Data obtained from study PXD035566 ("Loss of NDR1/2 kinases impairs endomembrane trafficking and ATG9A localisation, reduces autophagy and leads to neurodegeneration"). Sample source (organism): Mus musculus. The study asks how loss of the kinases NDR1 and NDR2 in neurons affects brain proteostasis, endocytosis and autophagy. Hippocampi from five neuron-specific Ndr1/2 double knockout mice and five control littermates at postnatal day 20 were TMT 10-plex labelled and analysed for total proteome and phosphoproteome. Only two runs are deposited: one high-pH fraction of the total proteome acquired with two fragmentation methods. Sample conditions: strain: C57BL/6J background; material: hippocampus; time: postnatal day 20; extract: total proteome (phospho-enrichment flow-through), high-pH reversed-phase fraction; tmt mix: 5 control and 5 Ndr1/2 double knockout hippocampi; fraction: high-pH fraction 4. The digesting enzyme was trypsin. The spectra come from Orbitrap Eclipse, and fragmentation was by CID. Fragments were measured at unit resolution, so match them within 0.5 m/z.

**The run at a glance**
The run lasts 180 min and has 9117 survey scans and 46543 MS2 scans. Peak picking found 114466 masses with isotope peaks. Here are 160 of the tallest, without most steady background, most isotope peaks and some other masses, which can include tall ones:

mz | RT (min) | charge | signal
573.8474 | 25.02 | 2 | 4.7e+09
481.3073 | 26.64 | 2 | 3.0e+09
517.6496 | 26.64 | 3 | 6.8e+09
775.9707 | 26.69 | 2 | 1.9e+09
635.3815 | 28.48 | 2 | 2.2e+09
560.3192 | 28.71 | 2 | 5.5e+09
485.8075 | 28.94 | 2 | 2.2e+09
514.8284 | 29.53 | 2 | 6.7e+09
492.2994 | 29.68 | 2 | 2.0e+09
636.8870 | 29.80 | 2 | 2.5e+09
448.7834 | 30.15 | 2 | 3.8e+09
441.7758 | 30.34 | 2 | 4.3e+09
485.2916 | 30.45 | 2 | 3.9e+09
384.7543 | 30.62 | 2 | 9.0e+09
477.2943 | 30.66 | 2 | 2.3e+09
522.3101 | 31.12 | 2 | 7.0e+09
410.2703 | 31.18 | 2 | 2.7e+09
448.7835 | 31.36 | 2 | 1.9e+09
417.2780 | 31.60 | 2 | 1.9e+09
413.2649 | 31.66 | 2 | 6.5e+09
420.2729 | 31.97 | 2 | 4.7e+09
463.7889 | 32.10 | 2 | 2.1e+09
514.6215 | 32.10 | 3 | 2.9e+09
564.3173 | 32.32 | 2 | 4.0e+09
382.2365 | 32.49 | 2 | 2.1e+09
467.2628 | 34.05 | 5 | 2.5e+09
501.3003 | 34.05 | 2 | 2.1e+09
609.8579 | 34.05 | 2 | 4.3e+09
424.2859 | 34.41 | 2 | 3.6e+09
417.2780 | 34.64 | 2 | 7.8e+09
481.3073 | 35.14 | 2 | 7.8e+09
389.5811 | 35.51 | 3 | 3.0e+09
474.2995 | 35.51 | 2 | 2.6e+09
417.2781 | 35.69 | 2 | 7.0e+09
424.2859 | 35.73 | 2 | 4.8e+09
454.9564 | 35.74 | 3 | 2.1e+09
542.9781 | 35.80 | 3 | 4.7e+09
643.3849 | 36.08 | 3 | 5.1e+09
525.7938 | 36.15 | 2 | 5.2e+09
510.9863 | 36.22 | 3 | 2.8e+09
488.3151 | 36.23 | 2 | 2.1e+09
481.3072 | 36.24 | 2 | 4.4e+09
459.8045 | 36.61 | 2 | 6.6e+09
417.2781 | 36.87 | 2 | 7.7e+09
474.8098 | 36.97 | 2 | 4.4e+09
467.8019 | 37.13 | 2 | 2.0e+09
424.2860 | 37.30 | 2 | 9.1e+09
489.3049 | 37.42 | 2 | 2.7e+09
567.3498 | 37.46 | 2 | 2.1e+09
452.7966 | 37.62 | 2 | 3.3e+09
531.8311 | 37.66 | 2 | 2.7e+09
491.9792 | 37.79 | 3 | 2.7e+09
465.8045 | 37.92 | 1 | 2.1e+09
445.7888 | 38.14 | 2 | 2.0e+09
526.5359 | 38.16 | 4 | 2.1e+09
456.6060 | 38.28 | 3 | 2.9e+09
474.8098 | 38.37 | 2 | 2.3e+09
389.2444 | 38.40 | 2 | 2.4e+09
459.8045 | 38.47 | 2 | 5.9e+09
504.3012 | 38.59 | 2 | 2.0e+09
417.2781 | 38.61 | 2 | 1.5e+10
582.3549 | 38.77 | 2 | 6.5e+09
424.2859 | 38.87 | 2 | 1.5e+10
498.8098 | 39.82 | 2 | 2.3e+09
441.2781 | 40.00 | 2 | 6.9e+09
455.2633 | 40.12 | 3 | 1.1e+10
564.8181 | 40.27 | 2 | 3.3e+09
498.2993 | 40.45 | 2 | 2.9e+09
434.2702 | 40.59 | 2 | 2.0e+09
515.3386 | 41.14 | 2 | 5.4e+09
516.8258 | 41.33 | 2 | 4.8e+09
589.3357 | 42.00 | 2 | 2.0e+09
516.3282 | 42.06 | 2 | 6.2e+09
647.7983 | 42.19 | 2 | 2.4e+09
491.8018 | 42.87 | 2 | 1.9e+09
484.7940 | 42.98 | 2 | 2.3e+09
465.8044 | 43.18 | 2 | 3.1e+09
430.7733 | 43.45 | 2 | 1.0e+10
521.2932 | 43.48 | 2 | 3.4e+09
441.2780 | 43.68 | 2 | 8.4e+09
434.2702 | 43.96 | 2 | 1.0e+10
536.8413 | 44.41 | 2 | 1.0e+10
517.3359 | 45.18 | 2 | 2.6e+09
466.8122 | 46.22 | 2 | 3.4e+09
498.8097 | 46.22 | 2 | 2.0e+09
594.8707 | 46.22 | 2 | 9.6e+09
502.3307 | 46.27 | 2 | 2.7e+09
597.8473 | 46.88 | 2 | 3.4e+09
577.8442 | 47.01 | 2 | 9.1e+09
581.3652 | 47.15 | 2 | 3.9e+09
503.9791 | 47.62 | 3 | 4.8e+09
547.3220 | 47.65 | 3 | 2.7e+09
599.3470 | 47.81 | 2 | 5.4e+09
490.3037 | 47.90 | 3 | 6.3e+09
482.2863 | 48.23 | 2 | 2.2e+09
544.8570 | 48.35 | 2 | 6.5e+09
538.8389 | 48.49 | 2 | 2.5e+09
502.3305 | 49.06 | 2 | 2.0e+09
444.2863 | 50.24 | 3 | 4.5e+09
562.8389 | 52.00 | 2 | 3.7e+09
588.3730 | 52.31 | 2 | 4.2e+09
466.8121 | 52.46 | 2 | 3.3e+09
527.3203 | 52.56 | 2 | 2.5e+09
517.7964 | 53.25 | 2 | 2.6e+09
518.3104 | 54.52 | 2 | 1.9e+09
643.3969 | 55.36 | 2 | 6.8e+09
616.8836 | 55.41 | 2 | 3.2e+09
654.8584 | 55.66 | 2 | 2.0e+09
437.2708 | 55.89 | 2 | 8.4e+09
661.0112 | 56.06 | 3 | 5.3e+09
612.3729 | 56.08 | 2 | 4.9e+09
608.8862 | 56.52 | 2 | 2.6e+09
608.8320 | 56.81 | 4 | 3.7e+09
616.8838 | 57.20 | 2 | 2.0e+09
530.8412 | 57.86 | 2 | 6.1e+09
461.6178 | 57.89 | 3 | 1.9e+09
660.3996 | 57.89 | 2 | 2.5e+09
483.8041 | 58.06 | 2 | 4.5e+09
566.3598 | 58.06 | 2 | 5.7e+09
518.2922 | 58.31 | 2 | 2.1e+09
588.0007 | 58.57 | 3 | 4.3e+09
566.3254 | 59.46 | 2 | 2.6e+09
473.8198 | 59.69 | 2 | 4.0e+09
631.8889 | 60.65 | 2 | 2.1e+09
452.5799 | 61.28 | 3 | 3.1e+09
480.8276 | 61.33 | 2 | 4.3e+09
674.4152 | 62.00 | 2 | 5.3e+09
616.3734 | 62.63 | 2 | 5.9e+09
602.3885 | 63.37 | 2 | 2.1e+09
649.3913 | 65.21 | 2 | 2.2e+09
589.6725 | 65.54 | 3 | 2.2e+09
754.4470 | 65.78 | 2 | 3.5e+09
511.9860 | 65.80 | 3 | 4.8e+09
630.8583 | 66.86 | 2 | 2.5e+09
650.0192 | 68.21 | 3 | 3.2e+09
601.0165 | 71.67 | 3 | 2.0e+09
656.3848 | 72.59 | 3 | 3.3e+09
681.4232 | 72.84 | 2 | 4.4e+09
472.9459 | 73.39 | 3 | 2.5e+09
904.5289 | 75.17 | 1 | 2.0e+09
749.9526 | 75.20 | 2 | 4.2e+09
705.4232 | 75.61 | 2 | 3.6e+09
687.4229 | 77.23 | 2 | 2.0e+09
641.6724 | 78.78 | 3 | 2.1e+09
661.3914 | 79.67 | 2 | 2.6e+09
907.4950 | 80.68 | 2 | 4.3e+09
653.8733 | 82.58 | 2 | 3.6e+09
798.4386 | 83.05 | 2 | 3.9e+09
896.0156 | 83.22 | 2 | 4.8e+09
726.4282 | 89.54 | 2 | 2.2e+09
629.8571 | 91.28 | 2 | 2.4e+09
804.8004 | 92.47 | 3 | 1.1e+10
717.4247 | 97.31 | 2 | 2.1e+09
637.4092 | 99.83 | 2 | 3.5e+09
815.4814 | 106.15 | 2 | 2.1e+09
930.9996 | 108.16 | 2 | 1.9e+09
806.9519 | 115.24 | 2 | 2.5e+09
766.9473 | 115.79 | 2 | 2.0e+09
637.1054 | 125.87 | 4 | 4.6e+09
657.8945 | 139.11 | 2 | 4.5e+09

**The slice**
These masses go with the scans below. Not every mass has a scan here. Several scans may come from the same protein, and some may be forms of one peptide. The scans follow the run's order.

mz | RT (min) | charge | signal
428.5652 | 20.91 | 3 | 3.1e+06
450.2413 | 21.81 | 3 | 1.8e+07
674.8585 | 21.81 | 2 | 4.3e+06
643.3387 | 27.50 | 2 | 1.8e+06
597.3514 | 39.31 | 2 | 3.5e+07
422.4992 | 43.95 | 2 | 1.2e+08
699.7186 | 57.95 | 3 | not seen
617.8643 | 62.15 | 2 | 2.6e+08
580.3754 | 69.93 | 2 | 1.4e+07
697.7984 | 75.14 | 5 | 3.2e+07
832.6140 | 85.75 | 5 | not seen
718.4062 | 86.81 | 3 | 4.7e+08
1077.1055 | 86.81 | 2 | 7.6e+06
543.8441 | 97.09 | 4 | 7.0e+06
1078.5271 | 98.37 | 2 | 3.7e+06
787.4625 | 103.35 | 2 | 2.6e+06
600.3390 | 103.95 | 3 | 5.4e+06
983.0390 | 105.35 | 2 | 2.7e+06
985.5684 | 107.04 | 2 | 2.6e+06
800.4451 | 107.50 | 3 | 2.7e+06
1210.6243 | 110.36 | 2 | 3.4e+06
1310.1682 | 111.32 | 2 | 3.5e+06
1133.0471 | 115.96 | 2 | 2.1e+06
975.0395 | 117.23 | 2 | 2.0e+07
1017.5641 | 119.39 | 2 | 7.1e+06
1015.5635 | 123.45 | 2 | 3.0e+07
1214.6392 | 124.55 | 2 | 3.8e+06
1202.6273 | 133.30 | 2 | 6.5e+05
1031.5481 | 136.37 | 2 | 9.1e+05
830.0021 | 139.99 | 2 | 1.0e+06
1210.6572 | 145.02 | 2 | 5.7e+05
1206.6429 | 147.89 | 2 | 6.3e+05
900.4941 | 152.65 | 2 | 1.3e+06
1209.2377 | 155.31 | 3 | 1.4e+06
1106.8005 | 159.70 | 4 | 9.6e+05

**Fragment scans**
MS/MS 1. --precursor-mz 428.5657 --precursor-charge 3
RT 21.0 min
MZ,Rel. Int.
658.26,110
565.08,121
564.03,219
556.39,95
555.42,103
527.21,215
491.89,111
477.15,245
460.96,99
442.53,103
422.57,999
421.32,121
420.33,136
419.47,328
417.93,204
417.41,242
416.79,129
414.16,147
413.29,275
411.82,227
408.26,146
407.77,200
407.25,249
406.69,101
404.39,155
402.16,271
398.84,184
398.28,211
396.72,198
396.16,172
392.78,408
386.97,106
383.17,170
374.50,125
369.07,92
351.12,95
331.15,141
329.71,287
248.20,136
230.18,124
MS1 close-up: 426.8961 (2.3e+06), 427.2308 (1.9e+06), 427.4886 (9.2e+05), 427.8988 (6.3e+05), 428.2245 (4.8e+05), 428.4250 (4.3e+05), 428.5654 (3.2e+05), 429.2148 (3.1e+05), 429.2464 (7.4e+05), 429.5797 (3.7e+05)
Ions assigned:
mz,ion
331.15,y2 +RR
658.26,y5 +PET
329.71,y5++
527.21,b2 +(+229.16)-C(+57.02)H
477.15,b6++
555.42,b7++ +R
422.57,parent-H2O+++
First choice: (+229.16)-C(+57.02)HVPETRR, fairly high, 85%

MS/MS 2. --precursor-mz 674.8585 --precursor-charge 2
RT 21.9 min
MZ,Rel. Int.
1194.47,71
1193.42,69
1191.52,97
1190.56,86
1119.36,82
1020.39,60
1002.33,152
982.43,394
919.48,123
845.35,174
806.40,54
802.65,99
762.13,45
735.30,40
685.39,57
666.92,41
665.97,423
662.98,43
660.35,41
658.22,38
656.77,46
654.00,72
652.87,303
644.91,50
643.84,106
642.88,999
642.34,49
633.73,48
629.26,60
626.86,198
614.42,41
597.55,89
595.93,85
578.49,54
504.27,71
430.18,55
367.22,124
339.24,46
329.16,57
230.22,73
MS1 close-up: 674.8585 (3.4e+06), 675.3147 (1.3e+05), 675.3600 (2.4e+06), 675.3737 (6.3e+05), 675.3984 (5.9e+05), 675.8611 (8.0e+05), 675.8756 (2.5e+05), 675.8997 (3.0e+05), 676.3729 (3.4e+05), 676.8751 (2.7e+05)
Ions assigned:
mz,ion
329.16,y3 +PGR
430.18,y4 +T
614.42,y6 +AI
685.39,y7 +A
845.35,y8 +C(+57.02)
982.43,y9 +H
367.22,b1 +(+229.16)-H
504.27,b2 +H
735.30,b4 +C(+57.02)A
806.40,b5 +A
919.48,b6 +I
1020.39,b7 +T
339.24,a1
665.97,parent-H2O++
First choice: (+229.16)-HHC(+57.02)AAITPGR, high, 99%

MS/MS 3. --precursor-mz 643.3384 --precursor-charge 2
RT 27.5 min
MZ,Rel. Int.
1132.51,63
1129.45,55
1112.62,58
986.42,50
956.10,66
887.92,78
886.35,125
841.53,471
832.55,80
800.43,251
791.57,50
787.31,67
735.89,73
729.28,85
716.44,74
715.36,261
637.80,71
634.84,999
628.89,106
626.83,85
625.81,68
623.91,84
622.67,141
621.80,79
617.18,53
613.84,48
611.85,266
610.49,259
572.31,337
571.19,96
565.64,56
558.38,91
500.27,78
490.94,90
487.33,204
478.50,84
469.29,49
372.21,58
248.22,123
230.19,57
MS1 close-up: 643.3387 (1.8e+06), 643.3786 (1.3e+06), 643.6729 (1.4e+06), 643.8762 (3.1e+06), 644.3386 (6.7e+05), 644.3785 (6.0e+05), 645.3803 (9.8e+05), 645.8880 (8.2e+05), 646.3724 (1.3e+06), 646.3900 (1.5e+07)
Ions assigned: no ion series assigned
First choice: no peptide assigned

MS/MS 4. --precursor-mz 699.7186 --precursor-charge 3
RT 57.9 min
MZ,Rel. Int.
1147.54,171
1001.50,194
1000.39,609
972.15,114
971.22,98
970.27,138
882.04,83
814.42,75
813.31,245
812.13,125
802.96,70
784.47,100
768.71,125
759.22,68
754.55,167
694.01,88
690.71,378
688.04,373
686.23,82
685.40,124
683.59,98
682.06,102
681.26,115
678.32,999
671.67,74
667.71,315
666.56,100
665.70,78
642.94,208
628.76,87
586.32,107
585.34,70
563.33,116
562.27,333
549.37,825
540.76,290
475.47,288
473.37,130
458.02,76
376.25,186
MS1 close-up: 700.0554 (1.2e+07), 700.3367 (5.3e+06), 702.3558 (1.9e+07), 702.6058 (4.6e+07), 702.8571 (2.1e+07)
Ions assigned:
mz,ion
376.25,y1 +K(+229.16)
475.47,y2 +V
562.27,y3 +S
549.37,y7++
585.34,y13+++
473.37,b2 +(+229.16)-NE
586.32,b3 +I
685.40,b4 +V
784.47,b5 +V
1000.39,b7 +TD
1147.54,b8 +F
642.94,b9++ +H
768.71,b11++ +NH
812.13,b12++ +S
759.22,b11-H2O++
802.96,b12-H2O++
813.31,y5 or y12++
694.01,parent-H2O+++
563.33,y3 isotope
1001.50,b7 isotope
First choice: (+229.16)-NEIVVTDFHNHSVK(+229.16), high, 99%

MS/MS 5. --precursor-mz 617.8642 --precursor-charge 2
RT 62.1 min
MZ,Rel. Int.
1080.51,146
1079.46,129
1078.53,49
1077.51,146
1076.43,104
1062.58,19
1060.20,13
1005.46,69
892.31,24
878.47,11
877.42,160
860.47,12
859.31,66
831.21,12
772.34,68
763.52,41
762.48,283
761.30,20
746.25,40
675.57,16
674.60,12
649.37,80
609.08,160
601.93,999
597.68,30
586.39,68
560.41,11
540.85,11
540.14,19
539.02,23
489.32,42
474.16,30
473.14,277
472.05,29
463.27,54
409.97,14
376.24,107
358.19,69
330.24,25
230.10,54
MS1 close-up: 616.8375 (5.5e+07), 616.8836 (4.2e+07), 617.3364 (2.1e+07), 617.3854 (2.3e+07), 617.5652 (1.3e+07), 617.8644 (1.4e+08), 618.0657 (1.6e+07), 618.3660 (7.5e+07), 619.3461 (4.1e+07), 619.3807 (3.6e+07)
Ions assigned:
mz,ion
376.24,y1 +K(+229.16)
489.32,y2 +L
560.41,y3 +A
762.48,y5 +MA
877.42,y6 +D
473.14,b2 +(+229.16)-QD
746.25,b5 +MAA
859.31,b6 +L
330.24,a1
609.08,parent-H2O++
474.16,b2 isotope
763.52,y5 isotope
878.47,y6 isotope
First choice: (+229.16)-QDMAALK(+229.16), medium, 80%; or (+229.16)-QDIAMAK(+229.16), very low, 15%

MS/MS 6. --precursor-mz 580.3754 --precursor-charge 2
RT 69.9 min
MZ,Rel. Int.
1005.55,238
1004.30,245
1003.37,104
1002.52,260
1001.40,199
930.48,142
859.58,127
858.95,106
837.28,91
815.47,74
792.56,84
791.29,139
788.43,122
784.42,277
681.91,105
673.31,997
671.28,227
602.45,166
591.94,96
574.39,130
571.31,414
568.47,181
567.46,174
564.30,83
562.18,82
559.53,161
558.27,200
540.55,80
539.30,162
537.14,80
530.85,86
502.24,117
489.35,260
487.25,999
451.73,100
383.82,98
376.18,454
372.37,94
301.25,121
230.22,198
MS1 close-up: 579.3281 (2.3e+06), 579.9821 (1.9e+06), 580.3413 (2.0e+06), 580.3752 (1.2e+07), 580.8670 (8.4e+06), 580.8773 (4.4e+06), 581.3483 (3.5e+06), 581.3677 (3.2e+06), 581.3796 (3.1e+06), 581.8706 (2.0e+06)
Ions assigned:
mz,ion
376.18,y1 +K(+229.16)
489.35,y2 +L
602.45,y3 +L
673.31,y4 +A
788.43,y5 +D
859.58,y6 +A
301.25,b1 +(+229.16)-A
487.25,b3 +AD
558.27,b4 +A
671.28,b5 +L
784.42,b6 +L
571.31,parent-H2O++
First choice: (+229.16)-AADALLK(+229.16), high, 99%

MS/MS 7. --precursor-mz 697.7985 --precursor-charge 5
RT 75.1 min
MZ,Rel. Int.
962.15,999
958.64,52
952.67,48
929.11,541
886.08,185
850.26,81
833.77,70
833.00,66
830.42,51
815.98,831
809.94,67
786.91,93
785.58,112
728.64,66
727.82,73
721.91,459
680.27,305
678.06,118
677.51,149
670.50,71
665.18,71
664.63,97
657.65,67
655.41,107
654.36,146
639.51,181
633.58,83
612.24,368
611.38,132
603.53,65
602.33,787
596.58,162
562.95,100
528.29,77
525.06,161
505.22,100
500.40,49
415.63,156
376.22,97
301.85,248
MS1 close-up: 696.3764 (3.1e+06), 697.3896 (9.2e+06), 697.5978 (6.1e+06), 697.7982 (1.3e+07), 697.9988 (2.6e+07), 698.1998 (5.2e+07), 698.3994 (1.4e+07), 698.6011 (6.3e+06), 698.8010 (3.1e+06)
Ions assigned:
mz,ion
376.22,y1 +K(+229.16)
505.22,y2 +E
602.33,y3 +P
301.85,y3++
727.82,y9++
785.58,y10++ +D
850.26,y11++ +E
786.91,b9++
596.58,b11+++ +LT
958.64,b12++ +E
639.51,b12+++
815.98,b15+++ +DGK(+229.16)
929.11,b18+++ +PLE
962.15,b19+++ +V
415.63,b3++ or y5++
886.08,y19+++ or b17+++
603.53,y3 isotope
First choice: (+229.16)-K(+229.16)QDNRETIELTEDGK(+229.16)PLEVPEK(+229.16), high, 99%

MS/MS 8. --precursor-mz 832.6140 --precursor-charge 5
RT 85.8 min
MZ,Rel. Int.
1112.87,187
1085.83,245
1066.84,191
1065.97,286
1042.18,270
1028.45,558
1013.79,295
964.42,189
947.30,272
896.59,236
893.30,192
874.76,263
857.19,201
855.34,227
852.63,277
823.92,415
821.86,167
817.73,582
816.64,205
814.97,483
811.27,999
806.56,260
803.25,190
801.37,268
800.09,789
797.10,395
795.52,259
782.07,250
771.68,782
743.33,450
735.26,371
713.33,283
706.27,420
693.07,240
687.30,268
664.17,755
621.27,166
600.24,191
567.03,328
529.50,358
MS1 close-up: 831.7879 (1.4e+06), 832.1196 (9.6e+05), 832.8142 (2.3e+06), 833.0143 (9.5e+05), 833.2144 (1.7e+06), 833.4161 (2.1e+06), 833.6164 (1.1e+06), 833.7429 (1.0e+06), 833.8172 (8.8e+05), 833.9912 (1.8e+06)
Ions assigned:
mz,ion
664.17,y6
735.26,y7 +A
806.56,y8 +A
893.30,y9 +S
964.42,y10 +A
1013.79,y20++
1042.18,y21++ +G
1085.83,y22++ +S
816.64,b21+++
1028.45,b27+++
1065.97,b28+++ +I
947.30,y10-NH3
First choice: (+229.16)-LQGHEGPVC(+57.02)AVHAIYQSGPSEGEQHALIASAASDSTVR, fairly high, 90%

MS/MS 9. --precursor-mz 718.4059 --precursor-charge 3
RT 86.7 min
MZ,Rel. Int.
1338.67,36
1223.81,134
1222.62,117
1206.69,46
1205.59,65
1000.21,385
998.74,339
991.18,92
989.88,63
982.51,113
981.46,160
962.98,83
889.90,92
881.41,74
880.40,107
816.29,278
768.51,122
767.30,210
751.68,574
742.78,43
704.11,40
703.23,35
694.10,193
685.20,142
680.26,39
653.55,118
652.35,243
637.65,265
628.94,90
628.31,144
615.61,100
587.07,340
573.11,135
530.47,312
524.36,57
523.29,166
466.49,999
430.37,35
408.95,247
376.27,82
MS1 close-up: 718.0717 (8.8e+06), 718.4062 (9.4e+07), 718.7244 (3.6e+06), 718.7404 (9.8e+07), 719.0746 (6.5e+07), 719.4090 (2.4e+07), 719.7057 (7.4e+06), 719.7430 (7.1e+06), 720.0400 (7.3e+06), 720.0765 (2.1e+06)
Ions assigned:
mz,ion
376.27,y1 +K(+229.16)
523.29,y2 +F
652.35,y3 +E
767.30,y4 +D
880.40,y5 +L
981.46,y6 +T
1222.62,y8 +QI
408.95,b3++ +(+229.16)-NK(+229.16)D
466.49,b4++ +D
530.47,b5++ +Q
587.07,b6++ +I
637.65,b7++ +T
694.10,b8++ +L
751.68,b9++ +D
889.90,b11++ +EF
1205.59,y8-NH3
628.31,b7-H2O++
816.29,b3 or b10++
524.36,y2 isotope
881.41,y5 isotope
982.51,y6 isotope
1206.69,y8-NH3 isotope
First choice: (+229.16)-NK(+229.16)DDQITLDEFK(+229.16), high, 99%

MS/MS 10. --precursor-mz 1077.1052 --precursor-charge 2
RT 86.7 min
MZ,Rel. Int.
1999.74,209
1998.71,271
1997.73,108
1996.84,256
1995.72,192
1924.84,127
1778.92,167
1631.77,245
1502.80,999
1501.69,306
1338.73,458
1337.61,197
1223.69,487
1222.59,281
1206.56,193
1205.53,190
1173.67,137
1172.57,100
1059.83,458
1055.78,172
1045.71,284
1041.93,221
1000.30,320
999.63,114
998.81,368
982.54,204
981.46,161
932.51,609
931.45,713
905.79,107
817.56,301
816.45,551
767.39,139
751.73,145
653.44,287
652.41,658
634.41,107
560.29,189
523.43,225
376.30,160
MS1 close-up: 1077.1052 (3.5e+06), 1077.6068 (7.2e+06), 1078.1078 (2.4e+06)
Same neutral mass as scan 9, at another charge and at about the same time. Recurring here: that scan's y1, y2, y3, y4, y6 and y8.
Ions assigned:
mz,ion
376.30,y1 +K(+229.16)
523.43,y2 +F
652.41,y3 +E
767.39,y4 +D
981.46,y6 +TL
1222.59,y8 +QI
1337.61,y9 +D
905.79,y11++ +K(+229.16)D
816.45,b3 +(+229.16)-NK(+229.16)D
931.45,b4 +D
1059.83,b5 +Q
1172.57,b6 +I
1501.69,b9 +TLD
634.41,y3-H2O
1205.53,y8-NH3
653.44,y3 isotope
817.56,b3 isotope
First choice: (+229.16)-NK(+229.16)DDQITLDEFK(+229.16), high, 99%

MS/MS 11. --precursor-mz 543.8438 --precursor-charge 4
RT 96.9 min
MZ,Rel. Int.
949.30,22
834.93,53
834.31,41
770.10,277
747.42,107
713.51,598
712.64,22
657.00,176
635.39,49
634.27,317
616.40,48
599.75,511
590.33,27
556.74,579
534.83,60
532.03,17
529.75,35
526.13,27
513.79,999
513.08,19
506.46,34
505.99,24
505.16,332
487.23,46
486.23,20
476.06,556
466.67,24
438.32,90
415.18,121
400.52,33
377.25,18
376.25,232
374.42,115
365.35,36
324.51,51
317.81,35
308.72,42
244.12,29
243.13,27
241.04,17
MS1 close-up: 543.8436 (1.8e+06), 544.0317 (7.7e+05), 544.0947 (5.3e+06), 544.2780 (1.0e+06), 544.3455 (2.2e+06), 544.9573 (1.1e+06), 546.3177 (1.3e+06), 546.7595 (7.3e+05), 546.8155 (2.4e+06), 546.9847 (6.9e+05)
Ions assigned:
mz,ion
376.25,y1 +K(+229.16)
505.16,y2 +E
634.27,y3 +E
317.81,y3++
747.42,y4 +L
374.42,y4++
657.00,b7++
438.32,b7+++
713.51,b8++ +I
476.06,b8+++
770.10,b9++ +L
513.79,b9+++
556.74,b10+++ +E
599.75,b11+++ +E
616.40,y3-H2O
377.25,y1 isotope
505.99,y2 isotope
635.39,y3 isotope
First choice: (+229.16)-RK(+229.16)LDVEIILEEK(+229.16), high, 99%

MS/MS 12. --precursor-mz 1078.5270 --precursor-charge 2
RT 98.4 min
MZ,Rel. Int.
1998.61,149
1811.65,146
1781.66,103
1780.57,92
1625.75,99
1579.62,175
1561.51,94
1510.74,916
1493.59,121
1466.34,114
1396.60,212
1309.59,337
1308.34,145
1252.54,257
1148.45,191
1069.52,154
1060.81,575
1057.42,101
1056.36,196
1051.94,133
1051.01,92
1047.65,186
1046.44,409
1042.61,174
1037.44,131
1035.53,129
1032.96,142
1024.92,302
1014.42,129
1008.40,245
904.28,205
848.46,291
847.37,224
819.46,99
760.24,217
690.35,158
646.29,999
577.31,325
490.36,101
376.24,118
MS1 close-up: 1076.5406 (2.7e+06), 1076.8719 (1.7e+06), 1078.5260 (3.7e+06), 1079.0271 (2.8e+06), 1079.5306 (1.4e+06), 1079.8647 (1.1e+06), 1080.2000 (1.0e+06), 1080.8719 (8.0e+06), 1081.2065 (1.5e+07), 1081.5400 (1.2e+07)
Ions assigned:
mz,ion
376.24,y1 +K(+229.16)
490.36,y2 +N
577.31,y3 +S
690.35,y4 +I
848.46,y6 +GT
1008.40,y7 +C(+57.02)
1252.54,y9 +PF
1309.59,y10 +G
1396.60,y11 +S
1510.74,y12 +N
1625.75,y13 +D
1811.65,y14 +W
646.29,b3 +(+229.16)-DWD
760.24,b4 +N
847.37,b5 +S
904.28,b6 +G
1148.45,b8 +PF
1308.34,b9 +C(+57.02)
1579.62,b12 +GTI
1780.57,b14 +SN
1493.59,y12-NH3
1561.51,b12-H2O
1069.52,parent-H2O++
1781.66,b14 isotope
First choice: (+229.16)-DWDNSGPFC(+57.02)GTISNK(+229.16), high, 99%

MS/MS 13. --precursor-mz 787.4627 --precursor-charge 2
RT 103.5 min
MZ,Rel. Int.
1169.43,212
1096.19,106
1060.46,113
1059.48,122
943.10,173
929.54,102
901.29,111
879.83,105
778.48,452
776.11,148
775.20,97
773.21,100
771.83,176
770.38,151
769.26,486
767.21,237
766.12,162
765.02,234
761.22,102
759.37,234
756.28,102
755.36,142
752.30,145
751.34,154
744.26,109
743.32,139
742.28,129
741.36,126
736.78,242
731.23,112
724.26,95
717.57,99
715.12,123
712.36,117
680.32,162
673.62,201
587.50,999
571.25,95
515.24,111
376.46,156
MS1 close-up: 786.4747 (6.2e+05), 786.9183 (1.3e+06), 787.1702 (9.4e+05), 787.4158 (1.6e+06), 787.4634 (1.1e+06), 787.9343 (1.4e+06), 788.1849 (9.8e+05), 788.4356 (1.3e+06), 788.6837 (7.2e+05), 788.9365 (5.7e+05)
Against scan 6, the neutral mass is about 414.17 Da heavier. Recurring here: that scan's y1 and y4. Shifted by that mass: scan 6's b3 to 901.29 (b7 here).
Ions assigned:
mz,ion
376.46,y1 +K(+229.16)
673.62,y4 +ALL
1059.48,y8
587.50,y9++ +D
515.24,b3 +(+229.16)-AVD
901.29,b7
778.48,parent-H2O++
First choice: (+229.16)-AVDEAADALLK(+229.16), fairly high, 90%

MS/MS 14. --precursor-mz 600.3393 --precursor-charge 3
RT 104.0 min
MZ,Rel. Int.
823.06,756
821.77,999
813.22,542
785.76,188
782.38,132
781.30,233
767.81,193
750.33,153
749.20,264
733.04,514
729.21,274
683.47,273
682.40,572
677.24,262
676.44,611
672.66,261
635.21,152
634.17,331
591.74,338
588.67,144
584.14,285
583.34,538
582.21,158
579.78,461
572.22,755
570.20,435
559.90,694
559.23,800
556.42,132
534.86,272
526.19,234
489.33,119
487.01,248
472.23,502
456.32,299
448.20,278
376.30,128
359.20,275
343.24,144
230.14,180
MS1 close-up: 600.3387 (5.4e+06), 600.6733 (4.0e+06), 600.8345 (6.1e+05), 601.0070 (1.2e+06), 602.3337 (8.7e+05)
Ions assigned:
mz,ion
448.20,y3 +LC(+57.02)R
634.17,y5 +GE
749.20,y6 +D
559.23,y9++ +VLR
672.66,y11++ +PE
729.21,y12++ +L
343.24,b1 +(+229.16)-L
456.32,b2 +L
682.40,b4 +PE
583.34,b8++
676.44,b10++ +GE
733.04,b11++ +L
813.22,b12++ +C(+57.02)
635.21,y5 isotope
683.47,b4 isotope
750.33,y6 isotope
First choice: (+229.16)-LLPEVLRDGELC(+57.02)R, high, 99%

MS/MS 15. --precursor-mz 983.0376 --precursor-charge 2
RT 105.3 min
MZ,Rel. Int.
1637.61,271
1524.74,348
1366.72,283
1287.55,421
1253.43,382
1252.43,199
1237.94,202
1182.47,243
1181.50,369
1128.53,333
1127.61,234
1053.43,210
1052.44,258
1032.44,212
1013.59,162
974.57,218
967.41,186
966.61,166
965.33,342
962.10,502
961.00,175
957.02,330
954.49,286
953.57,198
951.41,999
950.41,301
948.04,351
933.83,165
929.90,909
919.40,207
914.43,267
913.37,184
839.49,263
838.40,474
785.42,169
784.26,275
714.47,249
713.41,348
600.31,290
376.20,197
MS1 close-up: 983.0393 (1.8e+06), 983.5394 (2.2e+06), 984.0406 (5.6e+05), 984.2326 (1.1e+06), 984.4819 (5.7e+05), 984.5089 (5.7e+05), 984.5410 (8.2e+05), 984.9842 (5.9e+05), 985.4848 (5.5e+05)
Ions assigned:
mz,ion
376.20,y1 +K(+229.16)
838.40,y5
953.57,y6 +D
1052.44,y7 +V
1181.50,y8 +E
1252.43,y9 +A
600.31,b4
713.41,b5 +L
913.37,b7 +AE
1127.61,b9 +VD
839.49,y5 isotope
1053.43,y7 isotope
1182.47,y8 isotope
First choice: (+229.16)-VISALAEVDNC(+57.02)TSK(+229.16), high, 99%

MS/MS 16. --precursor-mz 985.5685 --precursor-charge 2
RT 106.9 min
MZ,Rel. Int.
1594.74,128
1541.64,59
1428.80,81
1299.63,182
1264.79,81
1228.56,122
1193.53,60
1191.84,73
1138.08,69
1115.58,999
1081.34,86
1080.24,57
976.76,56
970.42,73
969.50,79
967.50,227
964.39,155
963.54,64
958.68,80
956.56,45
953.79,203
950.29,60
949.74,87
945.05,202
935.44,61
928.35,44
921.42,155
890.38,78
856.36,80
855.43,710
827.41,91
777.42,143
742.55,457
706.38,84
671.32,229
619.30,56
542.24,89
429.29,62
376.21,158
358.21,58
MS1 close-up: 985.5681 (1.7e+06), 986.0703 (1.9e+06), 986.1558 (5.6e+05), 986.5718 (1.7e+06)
Ions assigned:
mz,ion
376.21,y1 +K(+229.16)
619.30,y4 +GAD
706.38,y5 +S
777.42,y6 +A
890.38,y7 +L
1115.58,y9 +PQ
1228.56,y10 +L
1299.63,y11 +A
1428.80,y12 +E
1541.64,y13 +L
429.29,b2 +(+229.16)-QA
542.24,b3 +L
671.32,b4 +E
742.55,b5 +A
855.43,b6 +L
1193.53,b9 +PQL
1264.79,b10 +A
1594.74,b14
935.44,b7-NH3
827.41,a6
976.76,parent-H2O++
856.36,b6 isotope
First choice: (+229.16)-QALEALPQLASGADK(+229.16), high, 99%

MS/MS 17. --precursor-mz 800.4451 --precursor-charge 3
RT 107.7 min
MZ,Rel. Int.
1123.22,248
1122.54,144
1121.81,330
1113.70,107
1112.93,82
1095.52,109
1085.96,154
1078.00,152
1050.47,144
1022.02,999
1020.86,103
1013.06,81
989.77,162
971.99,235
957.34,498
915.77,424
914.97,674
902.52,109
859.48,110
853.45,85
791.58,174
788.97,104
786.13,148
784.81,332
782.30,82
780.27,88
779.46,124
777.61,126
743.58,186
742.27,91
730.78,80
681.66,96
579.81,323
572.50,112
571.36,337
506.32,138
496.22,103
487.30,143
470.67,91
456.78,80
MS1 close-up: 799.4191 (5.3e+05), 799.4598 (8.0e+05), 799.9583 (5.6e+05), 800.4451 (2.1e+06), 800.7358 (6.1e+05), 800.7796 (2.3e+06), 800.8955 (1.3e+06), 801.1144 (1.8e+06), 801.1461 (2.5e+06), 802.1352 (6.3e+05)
Ions assigned:
mz,ion
571.36,y5
957.34,y17++
1022.02,y18++ +E
681.66,y18+++
1050.47,y19++ +G
487.30,b3 +(+229.16)-AGE
853.45,b7
743.58,b12++
914.97,b15++ +NND
971.99,b16++ +L
1078.00,b18++ +VI
791.58,b13-H2O++
572.50,y5 isotope
First choice: (+229.16)-AGEPLGVTFRVENNDLVIAR, high, 99%

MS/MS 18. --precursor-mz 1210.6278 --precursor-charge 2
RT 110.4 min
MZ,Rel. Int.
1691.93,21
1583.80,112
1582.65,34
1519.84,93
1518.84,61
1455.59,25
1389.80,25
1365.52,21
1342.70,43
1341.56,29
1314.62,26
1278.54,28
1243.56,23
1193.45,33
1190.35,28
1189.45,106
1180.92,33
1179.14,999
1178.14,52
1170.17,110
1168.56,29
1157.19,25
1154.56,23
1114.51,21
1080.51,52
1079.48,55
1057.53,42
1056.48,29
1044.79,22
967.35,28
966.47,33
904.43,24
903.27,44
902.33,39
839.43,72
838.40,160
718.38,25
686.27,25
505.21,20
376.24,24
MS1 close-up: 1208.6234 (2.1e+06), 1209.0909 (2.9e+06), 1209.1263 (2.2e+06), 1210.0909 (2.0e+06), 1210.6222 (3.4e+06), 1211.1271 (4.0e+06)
Ions assigned:
mz,ion
376.24,y1 +K(+229.16)
505.21,y2 +E
718.38,y4 +NV
1341.56,y9
1582.65,y12 +GAI
838.40,b6
966.47,b8 +GA
1079.48,b9 +I
839.43,b6 isotope
First choice: (+229.16)-SFSTADGAIYAM(+15.99)EINVEK(+229.16), fairly high, 90%

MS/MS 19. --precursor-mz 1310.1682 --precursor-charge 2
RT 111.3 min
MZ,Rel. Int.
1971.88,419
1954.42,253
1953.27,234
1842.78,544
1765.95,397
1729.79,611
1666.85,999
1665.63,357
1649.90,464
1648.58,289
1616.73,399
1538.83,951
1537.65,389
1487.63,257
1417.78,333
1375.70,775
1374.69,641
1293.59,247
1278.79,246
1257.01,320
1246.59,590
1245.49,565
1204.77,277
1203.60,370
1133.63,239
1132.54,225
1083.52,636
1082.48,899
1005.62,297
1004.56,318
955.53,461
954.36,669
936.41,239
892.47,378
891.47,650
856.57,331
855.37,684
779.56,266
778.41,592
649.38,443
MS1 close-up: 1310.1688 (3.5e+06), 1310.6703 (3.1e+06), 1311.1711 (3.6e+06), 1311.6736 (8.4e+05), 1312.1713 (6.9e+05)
Ions assigned:
mz,ion
649.38,y3 +C(+57.02)LK(+229.16)
778.41,y4 +E
891.47,y5 +I
1004.56,y6 +I
1132.54,y7 +Q
1203.60,y8 +A
1374.69,y10 +GN
1537.65,y11 +Y
1665.63,y12 +Q
855.37,b5
954.36,b6 +V
1082.48,b7 +Q
1245.49,b8 +Y
1487.63,b11 +GNA
936.41,b6-H2O
779.56,y4 isotope
856.57,b5 isotope
892.47,y5 isotope
955.53,b6 isotope
1083.52,b7 isotope
1204.77,y8 isotope
First choice: (+229.16)-NYC(+57.02)STVQYGNAQIIEC(+57.02)LK(+229.16), high, 99%

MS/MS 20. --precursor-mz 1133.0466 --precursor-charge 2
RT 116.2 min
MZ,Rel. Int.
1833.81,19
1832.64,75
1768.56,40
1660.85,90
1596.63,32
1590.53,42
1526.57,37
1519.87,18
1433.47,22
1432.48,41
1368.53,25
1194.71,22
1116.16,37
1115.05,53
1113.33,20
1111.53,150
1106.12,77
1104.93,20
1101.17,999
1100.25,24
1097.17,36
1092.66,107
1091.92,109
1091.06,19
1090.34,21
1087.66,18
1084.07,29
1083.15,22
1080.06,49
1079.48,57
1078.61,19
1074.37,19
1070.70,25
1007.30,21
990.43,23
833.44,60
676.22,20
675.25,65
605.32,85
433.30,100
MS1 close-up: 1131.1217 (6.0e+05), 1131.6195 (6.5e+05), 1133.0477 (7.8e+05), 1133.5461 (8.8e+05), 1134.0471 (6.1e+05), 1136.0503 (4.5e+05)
Ions assigned:
mz,ion
433.30,y2 +GK(+229.16)
605.32,y4 +GD
833.44,y6 +LD
1111.53,y8 +YD
1590.53,y12
675.25,b3 +(+229.16)-LNW(+31.99)
1007.30,b6 +AFN
1432.48,b9 +M(+15.99)YD
1660.85,b11 +LD
1832.64,b13 +GD
990.43,b6-NH3
676.22,b3 isotope
1433.47,b9 isotope
1833.81,b13 isotope
First choice: (+229.16)-LNW(+31.99)AFNM(+15.99)YDLDGDGK(+229.16), fairly high, 85%

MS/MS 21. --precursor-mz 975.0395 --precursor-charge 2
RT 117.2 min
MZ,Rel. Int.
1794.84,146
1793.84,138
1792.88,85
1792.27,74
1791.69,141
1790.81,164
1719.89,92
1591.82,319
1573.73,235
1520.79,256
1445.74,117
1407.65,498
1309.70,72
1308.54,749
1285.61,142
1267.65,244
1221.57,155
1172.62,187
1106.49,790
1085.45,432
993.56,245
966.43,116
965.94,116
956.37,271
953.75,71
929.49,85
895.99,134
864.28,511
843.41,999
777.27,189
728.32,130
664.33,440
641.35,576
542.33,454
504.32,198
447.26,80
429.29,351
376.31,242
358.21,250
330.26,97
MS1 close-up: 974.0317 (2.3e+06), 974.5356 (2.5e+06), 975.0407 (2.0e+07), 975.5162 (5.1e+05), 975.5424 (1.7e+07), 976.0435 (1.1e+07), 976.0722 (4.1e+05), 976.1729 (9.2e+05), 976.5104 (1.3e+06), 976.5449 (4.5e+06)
Ions assigned:
mz,ion
376.31,y1 +K(+229.16)
447.26,y2 +A
504.32,y3 +G
664.33,y4 +C(+57.02)
777.27,y5 +I
864.28,y6 +S
993.56,y7 +E
1106.49,y8 +L
1221.57,y9 +D
1308.54,y10 +S
1407.65,y11 +V
1520.79,y12 +L
1591.82,y13 +A
358.21,b1 +(+229.16)-Q
429.29,b2 +A
542.33,b3 +L
641.35,b4 +V
728.32,b5 +S
843.41,b6 +D
956.37,b7 +L
1085.45,b8 +E
1172.62,b9 +S
1285.61,b10 +I
1445.74,b11 +C(+57.02)
1573.73,b13 +GA
1267.65,b10-H2O
330.26,a1
965.94,parent-H2O++
1309.70,y10 isotope
First choice: (+229.16)-QALVSDLESIC(+57.02)GAK(+229.16), high, 99%

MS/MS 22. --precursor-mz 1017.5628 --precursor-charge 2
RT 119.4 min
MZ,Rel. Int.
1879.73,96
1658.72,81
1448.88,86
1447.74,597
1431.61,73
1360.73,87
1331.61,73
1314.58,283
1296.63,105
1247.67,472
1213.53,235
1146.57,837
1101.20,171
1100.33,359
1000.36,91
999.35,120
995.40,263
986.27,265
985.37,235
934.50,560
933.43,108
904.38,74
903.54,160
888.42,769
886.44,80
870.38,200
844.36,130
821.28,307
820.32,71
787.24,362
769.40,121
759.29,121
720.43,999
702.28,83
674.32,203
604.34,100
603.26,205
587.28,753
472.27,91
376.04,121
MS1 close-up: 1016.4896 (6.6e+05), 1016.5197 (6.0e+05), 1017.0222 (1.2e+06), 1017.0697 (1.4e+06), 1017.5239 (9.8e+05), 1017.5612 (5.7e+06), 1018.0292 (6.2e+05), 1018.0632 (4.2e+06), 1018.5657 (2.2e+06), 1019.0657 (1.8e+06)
Ions assigned:
mz,ion
376.04,y1 +K(+229.16)
720.43,y4 +PGW(+3.99)
821.28,y5 +T
934.50,y6 +I
1146.57,y8 +PD
1247.67,y9 +T
1360.73,y10 +I
1447.74,y11 +S
472.27,b2 +(+229.16)-EL
587.28,b3 +D
674.32,b4 +S
787.24,b5 +I
888.42,b6 +T
985.37,b7 +P
1100.33,b8 +D
1213.53,b9 +I
1314.58,b10 +T
1658.72,b13 +PGW(+3.99)
702.28,y4-H2O
769.40,b5-H2O
870.38,b6-H2O
1296.63,b10-H2O
759.29,a5
1101.20,b8 isotope
1448.88,y11 isotope
First choice: (+229.16)-ELDSITPDITPGW(+3.99)K(+229.16), fairly high, 85%

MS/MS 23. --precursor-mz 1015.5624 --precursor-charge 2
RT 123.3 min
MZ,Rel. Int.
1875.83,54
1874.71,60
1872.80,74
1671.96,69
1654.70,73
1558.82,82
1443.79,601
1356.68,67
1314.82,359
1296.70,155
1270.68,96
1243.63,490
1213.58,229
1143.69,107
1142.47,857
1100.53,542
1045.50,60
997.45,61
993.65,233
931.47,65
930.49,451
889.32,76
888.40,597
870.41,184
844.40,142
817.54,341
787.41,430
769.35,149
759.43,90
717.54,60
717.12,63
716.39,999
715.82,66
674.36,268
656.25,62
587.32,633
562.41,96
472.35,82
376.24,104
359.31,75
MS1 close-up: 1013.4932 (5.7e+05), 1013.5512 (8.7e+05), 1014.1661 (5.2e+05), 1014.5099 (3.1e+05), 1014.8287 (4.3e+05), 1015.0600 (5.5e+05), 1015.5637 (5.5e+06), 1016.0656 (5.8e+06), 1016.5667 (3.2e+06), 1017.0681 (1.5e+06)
Against scan 22, this peptide measures about 4.00 Da lighter. The peaks in common include that scan's b3, b4, b5, b6, b8, b9, b10 and y1. Moved by the same mass: that scan's b13 to 1654.70, y4 to 716.39, y5 to 817.54, y6 to 930.49, y8 to 1142.47.
Ions assigned:
mz,ion
376.24,y1 +K(+229.16)
562.41,y2 +W
716.39,y4 +PG
817.54,y5 +T
930.49,y6 +I
1045.50,y7 +D
1142.47,y8 +P
1243.63,y9 +T
1356.68,y10 +I
1443.79,y11 +S
1558.82,y12 +D
1671.96,y13 +L
472.35,b2 +(+229.16)-EL
587.32,b3 +D
674.36,b4 +S
787.41,b5 +I
888.40,b6 +T
1100.53,b8 +PD
1213.58,b9 +I
1314.82,b10 +T
1654.70,b13 +PGW
656.25,b4-H2O
769.35,b5-H2O
870.41,b6-H2O
1296.70,b10-H2O
759.43,a5
889.32,b6 isotope
931.47,y6 isotope
First choice: (+229.16)-ELDSITPDITPGWK(+229.16), high, 99%

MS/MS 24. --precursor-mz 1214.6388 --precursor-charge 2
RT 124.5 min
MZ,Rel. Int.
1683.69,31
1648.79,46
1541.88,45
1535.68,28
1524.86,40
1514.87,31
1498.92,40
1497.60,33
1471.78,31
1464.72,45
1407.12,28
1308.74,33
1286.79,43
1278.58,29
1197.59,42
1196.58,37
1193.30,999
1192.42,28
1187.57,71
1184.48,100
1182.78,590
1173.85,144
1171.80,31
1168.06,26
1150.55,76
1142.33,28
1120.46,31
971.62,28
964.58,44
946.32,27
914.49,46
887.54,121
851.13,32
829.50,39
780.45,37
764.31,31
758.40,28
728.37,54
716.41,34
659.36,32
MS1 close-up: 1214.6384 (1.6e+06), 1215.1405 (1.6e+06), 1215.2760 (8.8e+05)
Ions assigned:
mz,ion
780.45,y5
1120.46,y8 +NLL
1278.58,y10 +SA
1464.72,y12 +GE
764.31,b4
964.58,b6 +SI
1150.55,b8 +GE
1308.74,b10 +SA
1535.68,b12 +NL
1648.79,b13 +L
1173.85,y9-H2O
First choice: (+229.16)-YIEESIGESANLLGAM(+15.99)EK(+229.16), fairly high, 90%

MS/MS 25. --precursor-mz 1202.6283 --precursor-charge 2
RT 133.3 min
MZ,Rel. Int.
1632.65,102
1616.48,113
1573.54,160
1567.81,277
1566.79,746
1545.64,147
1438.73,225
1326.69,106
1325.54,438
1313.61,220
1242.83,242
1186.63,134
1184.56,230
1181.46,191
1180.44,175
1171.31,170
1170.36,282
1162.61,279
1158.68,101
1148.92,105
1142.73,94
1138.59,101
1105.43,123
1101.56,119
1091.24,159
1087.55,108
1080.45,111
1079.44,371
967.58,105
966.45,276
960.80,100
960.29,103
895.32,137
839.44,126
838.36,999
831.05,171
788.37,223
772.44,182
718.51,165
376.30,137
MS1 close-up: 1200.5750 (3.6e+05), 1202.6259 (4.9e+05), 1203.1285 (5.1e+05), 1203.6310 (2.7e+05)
Compared with scan 18, the neutral mass is about 16.00 Da lighter. The peaks in common include that scan's b6, b8, b9, y1 and y4. Shifted by that mass: scan 18's y9 to 1325.54, y12 to 1566.79.
Ions assigned:
mz,ion
376.30,y1 +K(+229.16)
718.51,y4 +NVE
960.29,y6 +EI
1162.61,y8 +AM
1325.54,y9 +Y
1438.73,y10 +I
1566.79,y12 +GA
838.36,b6
895.32,b7 +G
966.45,b8 +A
1079.44,b9 +I
1313.61,b11 +YA
1573.54,b13 +ME
839.44,b6 isotope
967.58,b8 isotope
1080.45,b9 isotope
1326.69,y9 isotope
1567.81,y12 isotope
First choice: (+229.16)-SFSTADGAIYAMEINVEK(+229.16), high, 99%

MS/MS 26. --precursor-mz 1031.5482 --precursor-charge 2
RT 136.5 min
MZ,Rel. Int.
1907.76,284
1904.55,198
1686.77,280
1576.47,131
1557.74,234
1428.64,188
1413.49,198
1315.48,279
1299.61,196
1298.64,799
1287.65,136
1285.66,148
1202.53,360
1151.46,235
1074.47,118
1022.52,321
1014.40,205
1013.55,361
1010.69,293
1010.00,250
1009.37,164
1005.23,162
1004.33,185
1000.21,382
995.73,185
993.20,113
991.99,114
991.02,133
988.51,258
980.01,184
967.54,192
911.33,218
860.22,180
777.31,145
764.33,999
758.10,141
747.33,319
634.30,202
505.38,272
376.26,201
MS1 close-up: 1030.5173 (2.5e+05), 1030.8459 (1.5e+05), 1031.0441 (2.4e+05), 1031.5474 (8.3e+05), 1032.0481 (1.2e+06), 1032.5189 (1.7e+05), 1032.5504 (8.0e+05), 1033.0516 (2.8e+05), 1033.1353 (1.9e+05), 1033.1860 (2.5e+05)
Ions assigned:
mz,ion
376.26,y1 +K(+229.16)
505.38,y2 +E
634.30,y3 +E
747.33,y4 +L
988.51,y6 +QL
1151.46,y7 +Y
1298.64,y8 +F
764.33,b5
911.33,b6 +F
1074.47,b7 +Y
1202.53,b8 +Q
1315.48,b9 +L
1428.64,b10 +L
1557.74,b11 +E
1686.77,b12 +E
1022.52,parent-H2O++
1299.61,y8 isotope
First choice: (+229.16)-AANYDFYQLLEEK(+229.16), high, 99%

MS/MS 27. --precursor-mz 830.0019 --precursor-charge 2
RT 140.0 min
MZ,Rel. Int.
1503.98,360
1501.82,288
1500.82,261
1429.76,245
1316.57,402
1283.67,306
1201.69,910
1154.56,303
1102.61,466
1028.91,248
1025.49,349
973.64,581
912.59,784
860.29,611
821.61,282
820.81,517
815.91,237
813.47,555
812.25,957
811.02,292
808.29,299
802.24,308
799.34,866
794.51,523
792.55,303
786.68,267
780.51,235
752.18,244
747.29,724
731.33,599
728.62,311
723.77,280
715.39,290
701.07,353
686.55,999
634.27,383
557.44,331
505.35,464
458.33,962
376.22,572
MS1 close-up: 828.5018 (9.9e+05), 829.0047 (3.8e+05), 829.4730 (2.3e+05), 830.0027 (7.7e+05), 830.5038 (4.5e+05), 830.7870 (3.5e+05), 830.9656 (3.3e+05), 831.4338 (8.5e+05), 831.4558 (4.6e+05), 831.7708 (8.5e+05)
Relative to scan 11, the neutral mass is about 513.36 Da lighter. The peaks in common include scan 11's y1, y2, y3 and y4.
Ions assigned:
mz,ion
376.22,y1 +K(+229.16)
505.35,y2 +E
634.27,y3 +E
747.29,y4 +L
860.29,y5 +I
973.64,y6 +I
1102.61,y7 +E
1201.69,y8 +V
1316.57,y9 +D
458.33,b2 +(+229.16)-LD
557.44,b3 +V
686.55,b4 +E
799.34,b5 +I
912.59,b6 +I
1025.49,b7 +L
1154.56,b8 +E
1283.67,b9 +E
820.81,parent-H2O++
First choice: (+229.16)-LDVEIILEEK(+229.16), high, 99%

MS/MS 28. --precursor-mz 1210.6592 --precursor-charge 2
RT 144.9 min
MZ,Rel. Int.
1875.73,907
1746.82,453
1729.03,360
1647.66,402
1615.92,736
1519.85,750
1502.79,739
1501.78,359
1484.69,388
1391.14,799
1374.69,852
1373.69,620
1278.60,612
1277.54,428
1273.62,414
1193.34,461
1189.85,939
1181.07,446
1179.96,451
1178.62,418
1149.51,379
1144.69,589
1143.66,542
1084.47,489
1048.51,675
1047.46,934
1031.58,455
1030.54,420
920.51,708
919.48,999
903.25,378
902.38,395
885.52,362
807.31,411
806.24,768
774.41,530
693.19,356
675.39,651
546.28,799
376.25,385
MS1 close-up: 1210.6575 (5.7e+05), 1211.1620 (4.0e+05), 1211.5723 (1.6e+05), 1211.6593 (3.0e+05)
Ions assigned:
mz,ion
376.25,y1 +K(+229.16)
546.28,y3 +GL
675.39,y4 +E
774.41,y5 +V
902.38,y6 +Q
1030.54,y7 +Q
1143.66,y8 +L
1373.69,y10 +TE
1501.78,y11 +Q
693.19,b4
806.24,b5 +L
919.48,b6 +L
1047.46,b7 +Q
1277.54,b9 +TE
807.31,b5 isotope
920.51,b6 isotope
1048.51,b7 isotope
First choice: (+229.16)-DTSC(+57.02)LLQTELQQVEGLK(+229.16), high, 99%

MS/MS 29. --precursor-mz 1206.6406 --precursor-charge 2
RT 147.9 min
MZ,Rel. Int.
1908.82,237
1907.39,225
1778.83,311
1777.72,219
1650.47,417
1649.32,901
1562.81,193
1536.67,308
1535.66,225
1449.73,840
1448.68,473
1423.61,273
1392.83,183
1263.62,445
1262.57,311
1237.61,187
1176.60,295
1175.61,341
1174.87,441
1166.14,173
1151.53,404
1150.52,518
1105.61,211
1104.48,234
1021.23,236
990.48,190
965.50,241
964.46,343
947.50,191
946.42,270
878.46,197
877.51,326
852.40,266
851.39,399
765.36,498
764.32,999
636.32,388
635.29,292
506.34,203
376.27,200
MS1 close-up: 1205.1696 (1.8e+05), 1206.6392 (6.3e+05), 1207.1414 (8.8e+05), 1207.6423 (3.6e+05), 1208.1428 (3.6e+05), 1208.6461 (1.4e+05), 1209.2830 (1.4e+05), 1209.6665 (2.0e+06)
Compared with scan 24, the neutral mass is about 16.00 Da lighter. The peaks in common include scan 24's b6, b8 and b12. Shifted by that mass: scan 24's y8 to 1104.48, y10 to 1262.57, y12 to 1448.68.
Ions assigned:
mz,ion
376.27,y1 +K(+229.16)
636.32,y3 +ME
877.51,y6 +LGA
990.48,y7 +L
1104.48,y8 +N
1175.61,y9 +A
1262.57,y10 +S
1448.68,y12 +GE
1777.72,y15 +ESI
506.34,b2 +(+229.16)-YI
635.29,b3 +E
851.39,b5 +ES
964.46,b6 +I
1150.52,b8 +GE
1237.61,b9 +S
1535.66,b12 +ANL
946.42,b6-H2O
764.32,y5 or b4
852.40,b5 isotope
878.46,y6 isotope
947.50,b6-H2O isotope
965.50,b6 isotope
1151.53,b8 isotope
1176.60,y9 isotope
First choice: (+229.16)-YIEESIGESANLLGAMEK(+229.16), high, 99%

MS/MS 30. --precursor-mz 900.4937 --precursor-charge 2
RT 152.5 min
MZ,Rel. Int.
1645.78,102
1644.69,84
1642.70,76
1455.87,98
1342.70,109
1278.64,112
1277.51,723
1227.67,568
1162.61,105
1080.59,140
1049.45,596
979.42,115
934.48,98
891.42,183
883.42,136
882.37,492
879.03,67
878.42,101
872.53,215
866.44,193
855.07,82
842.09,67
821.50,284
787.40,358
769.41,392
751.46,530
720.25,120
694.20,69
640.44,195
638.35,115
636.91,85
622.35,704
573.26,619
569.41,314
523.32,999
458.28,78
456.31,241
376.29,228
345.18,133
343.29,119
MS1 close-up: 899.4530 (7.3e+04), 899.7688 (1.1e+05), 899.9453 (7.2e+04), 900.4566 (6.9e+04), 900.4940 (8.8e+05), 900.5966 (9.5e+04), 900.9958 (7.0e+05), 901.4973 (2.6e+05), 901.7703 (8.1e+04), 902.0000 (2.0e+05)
Ions assigned:
mz,ion
376.29,y1 +K(+229.16)
523.32,y2 +F
638.35,y3 +D
751.46,y4 +L
866.44,y5 +D
979.42,y6 +I
1080.59,y7 +T
1227.67,y8 +F
1342.70,y9 +D
1455.87,y10 +L
345.18,b1 +(+229.16)-D
458.28,b2 +L
573.26,b3 +D
720.25,b4 +F
821.50,b5 +T
934.48,b6 +I
1049.45,b7 +D
1162.61,b8 +L
1277.51,b9 +D
891.42,parent-H2O++
1278.64,b9 isotope
First choice: (+229.16)-DLDFTIDLDFK(+229.16), high, 99%

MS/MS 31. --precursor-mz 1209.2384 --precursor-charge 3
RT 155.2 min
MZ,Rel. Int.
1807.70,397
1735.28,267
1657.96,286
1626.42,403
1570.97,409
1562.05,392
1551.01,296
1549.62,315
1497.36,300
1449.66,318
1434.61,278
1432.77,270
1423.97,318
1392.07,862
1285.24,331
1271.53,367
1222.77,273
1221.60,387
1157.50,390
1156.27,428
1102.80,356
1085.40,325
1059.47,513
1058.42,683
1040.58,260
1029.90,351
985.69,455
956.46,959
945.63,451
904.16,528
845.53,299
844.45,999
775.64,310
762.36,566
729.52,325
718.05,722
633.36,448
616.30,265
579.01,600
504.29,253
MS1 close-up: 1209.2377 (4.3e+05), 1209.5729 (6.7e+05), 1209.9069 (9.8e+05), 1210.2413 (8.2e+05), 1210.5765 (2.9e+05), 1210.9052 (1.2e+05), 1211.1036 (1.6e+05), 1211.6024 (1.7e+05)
Ions assigned:
mz,ion
504.29,y2 +QK(+229.16)
633.36,y3 +E
762.36,y4 +E
956.46,y6 +GH
1085.40,y7 +E
579.01,y8++ +A
1271.53,y9 +D
1434.61,y10 +Y
718.05,y10++
1549.62,y11 +D
904.16,y14++ +GAE
985.69,y15++ +Y
1102.80,y17++ +FS
1392.07,y22++
616.30,b3 +(+229.16)-LSW
844.45,b5 +ID
1058.42,b7 +TL
1221.60,b8 +Y
1432.77,b23++
1497.36,b24++ +E
1562.05,b25++ +E
1040.58,b7-H2O
845.53,b5 isotope
1059.47,b7 isotope
1222.77,b8 isotope
First choice: (+229.16)-LSWIDTLYSNFSYGAEDYDAEGHEEQK(+229.16), high, 99%

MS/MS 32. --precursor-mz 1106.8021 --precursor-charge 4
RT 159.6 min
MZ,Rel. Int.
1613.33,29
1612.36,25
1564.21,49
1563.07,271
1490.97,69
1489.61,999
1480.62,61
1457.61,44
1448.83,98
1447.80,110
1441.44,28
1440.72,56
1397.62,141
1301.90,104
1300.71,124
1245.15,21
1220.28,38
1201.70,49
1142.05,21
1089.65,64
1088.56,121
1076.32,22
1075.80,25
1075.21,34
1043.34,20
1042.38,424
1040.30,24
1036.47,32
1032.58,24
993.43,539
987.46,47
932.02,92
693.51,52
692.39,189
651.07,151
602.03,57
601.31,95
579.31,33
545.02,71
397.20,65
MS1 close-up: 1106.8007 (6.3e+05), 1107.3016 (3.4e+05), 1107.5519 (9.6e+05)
Ions assigned:
mz,ion
1032.58,y15++
1397.62,y22++
932.02,y22+++
1440.72,y23++ +S
1489.61,y24++ +P
993.43,y24+++
1563.07,y25++ +F
1042.38,y25+++
1612.36,y26++ +V
1075.21,y26+++
1245.15,y31+++
579.31,b2 +(+229.16)-WY
692.39,b3 +I
1088.56,b7
1201.70,b8 +L
601.31,b8++
1300.71,b9 +V
651.07,b9++
1447.80,b10 +F
693.51,b3 isotope
1089.65,b7 isotope
1301.90,b9 isotope
1448.83,b10 isotope
First choice: (+229.16)-WYIPLADLVFPSPEESEASPQVHPFPDHELEDM(+15.99)K(+229.16), fairly high, 90%

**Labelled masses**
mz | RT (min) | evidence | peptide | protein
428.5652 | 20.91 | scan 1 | (+229.16)-C(+57.02)HVPETRR | Thop1
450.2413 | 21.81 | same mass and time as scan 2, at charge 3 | (+229.16)-HHC(+57.02)AAITPGR | Glg1
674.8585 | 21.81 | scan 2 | (+229.16)-HHC(+57.02)AAITPGR | Glg1
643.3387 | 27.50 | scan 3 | unassigned | -
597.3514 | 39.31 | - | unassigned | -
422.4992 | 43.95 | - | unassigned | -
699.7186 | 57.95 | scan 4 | (+229.16)-NEIVVTDFHNHSVK(+229.16) | Trim3
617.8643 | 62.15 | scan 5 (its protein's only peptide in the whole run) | (+229.16)-QDMAALK(+229.16) (uncertain) | Cars2, if the peptide is right (rests on one peptide)
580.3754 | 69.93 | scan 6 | (+229.16)-AADALLK(+229.16) | Immt (or a close relative)
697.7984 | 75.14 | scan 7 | (+229.16)-K(+229.16)QDNRETIELTEDGK(+229.16)PLEVPEK(+229.16) | Slc17a6
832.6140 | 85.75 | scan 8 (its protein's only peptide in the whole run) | (+229.16)-LQGHEGPVC(+57.02)AVHAIYQSGPSEGEQHALIASAASDSTVR | Elp2 (rests on one peptide)
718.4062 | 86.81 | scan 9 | (+229.16)-NK(+229.16)DDQITLDEFK(+229.16) | Vsnl1
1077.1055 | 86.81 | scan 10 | (+229.16)-NK(+229.16)DDQITLDEFK(+229.16) | Vsnl1
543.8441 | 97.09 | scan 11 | (+229.16)-RK(+229.16)LDVEIILEEK(+229.16) | Rnmt
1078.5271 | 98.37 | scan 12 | (+229.16)-DWDNSGPFC(+57.02)GTISNK(+229.16) | Pals2
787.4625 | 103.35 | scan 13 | (+229.16)-AVDEAADALLK(+229.16) | Immt
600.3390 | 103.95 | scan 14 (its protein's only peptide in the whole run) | (+229.16)-LLPEVLRDGELC(+57.02)R | Slc22a17 (rests on one peptide)
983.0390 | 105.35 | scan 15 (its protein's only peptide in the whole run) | (+229.16)-VISALAEVDNC(+57.02)TSK(+229.16) | Kif1b (rests on one peptide)
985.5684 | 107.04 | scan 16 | (+229.16)-QALEALPQLASGADK(+229.16) | Exoc2
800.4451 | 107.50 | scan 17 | (+229.16)-AGEPLGVTFRVENNDLVIAR | Pals2
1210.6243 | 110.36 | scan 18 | (+229.16)-SFSTADGAIYAM(+15.99)EINVEK(+229.16) | Pakap
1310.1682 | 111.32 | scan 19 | (+229.16)-NYC(+57.02)STVQYGNAQIIEC(+57.02)LK(+229.16) | Glg1
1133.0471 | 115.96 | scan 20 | (+229.16)-LNW(+31.99)AFNM(+15.99)YDLDGDGK(+229.16) | Vsnl1
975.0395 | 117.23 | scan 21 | (+229.16)-QALVSDLESIC(+57.02)GAK(+229.16) | Trim3
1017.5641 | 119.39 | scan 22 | (+229.16)-ELDSITPDITPGW(+3.99)K(+229.16) | Immt
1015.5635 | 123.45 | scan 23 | (+229.16)-ELDSITPDITPGWK(+229.16) | Immt
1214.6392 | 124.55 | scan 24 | (+229.16)-YIEESIGESANLLGAM(+15.99)EK(+229.16) | Slc17a6
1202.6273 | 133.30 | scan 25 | (+229.16)-SFSTADGAIYAMEINVEK(+229.16) | Pakap
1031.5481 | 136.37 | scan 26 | (+229.16)-AANYDFYQLLEEK(+229.16) | Smg8
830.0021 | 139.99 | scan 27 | (+229.16)-LDVEIILEEK(+229.16) | Rnmt
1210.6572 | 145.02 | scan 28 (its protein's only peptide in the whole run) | (+229.16)-DTSC(+57.02)LLQTELQQVEGLK(+229.16) | Rufy1 (rests on one peptide)
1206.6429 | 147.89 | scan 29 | (+229.16)-YIEESIGESANLLGAMEK(+229.16) | Slc17a6
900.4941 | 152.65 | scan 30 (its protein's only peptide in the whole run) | (+229.16)-DLDFTIDLDFK(+229.16) | Prmt1 (rests on one peptide)
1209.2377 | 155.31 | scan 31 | (+229.16)-LSWIDTLYSNFSYGAEDYDAEGHEEQK(+229.16) | Abr
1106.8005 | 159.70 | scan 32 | (+229.16)-WYIPLADLVFPSPEESEASPQVHPFPDHELEDM(+15.99)K(+229.16) | Abr

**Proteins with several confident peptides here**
- Scans 2 and 19: 2 peptides of Golgi apparatus protein 1 (Glg1, Q61543). These scans cover residues 828-845 and 1073-1082 of its 1175 residues.
- Scans 4 and 21: 2 peptides of Tripartite motif-containing protein 3 (Trim3, Q9R1R2). These scans cover residues 217-230 and 634-647 of its 744 residues.
- Scans 6, 13, 22 and 23: 3 peptides of MICOS complex subunit Mic60 (Immt, Q8CAQ8). These scans cover residues 286-296 and 371-384 of its 757 residues. 1 of the peptides could also come from a close relative.
- Scans 7, 24 and 29: 2 peptides of Vesicular glutamate transporter 2 (Slc17a6, Q8BLE7). These scans cover residues 34-55 and 281-298 of its 582 residues.
- Scans 9, 10 and 20: 2 peptides of Visinin-like protein 1 (Vsnl1, P62761). These scans cover residues 101-115 and 161-172 of its 191 residues.
- Scans 11 and 27: 2 peptides of mRNA cap guanine-N(7) methyltransferase (Rnmt, Q9D0L8). These scans cover residues 69-80 of its 465 residues.
- Scans 12 and 17: 2 peptides of Protein PALS2 (Pals2, Q9JLB0). These scans cover residues 136-155 and 303-317 of its 553 residues.
- Scans 31 and 32: 2 peptides of Active breakpoint cluster region-related protein (Abr, Q5SSL4). These scans cover residues 12-38 and 348-381 of its 859 residues.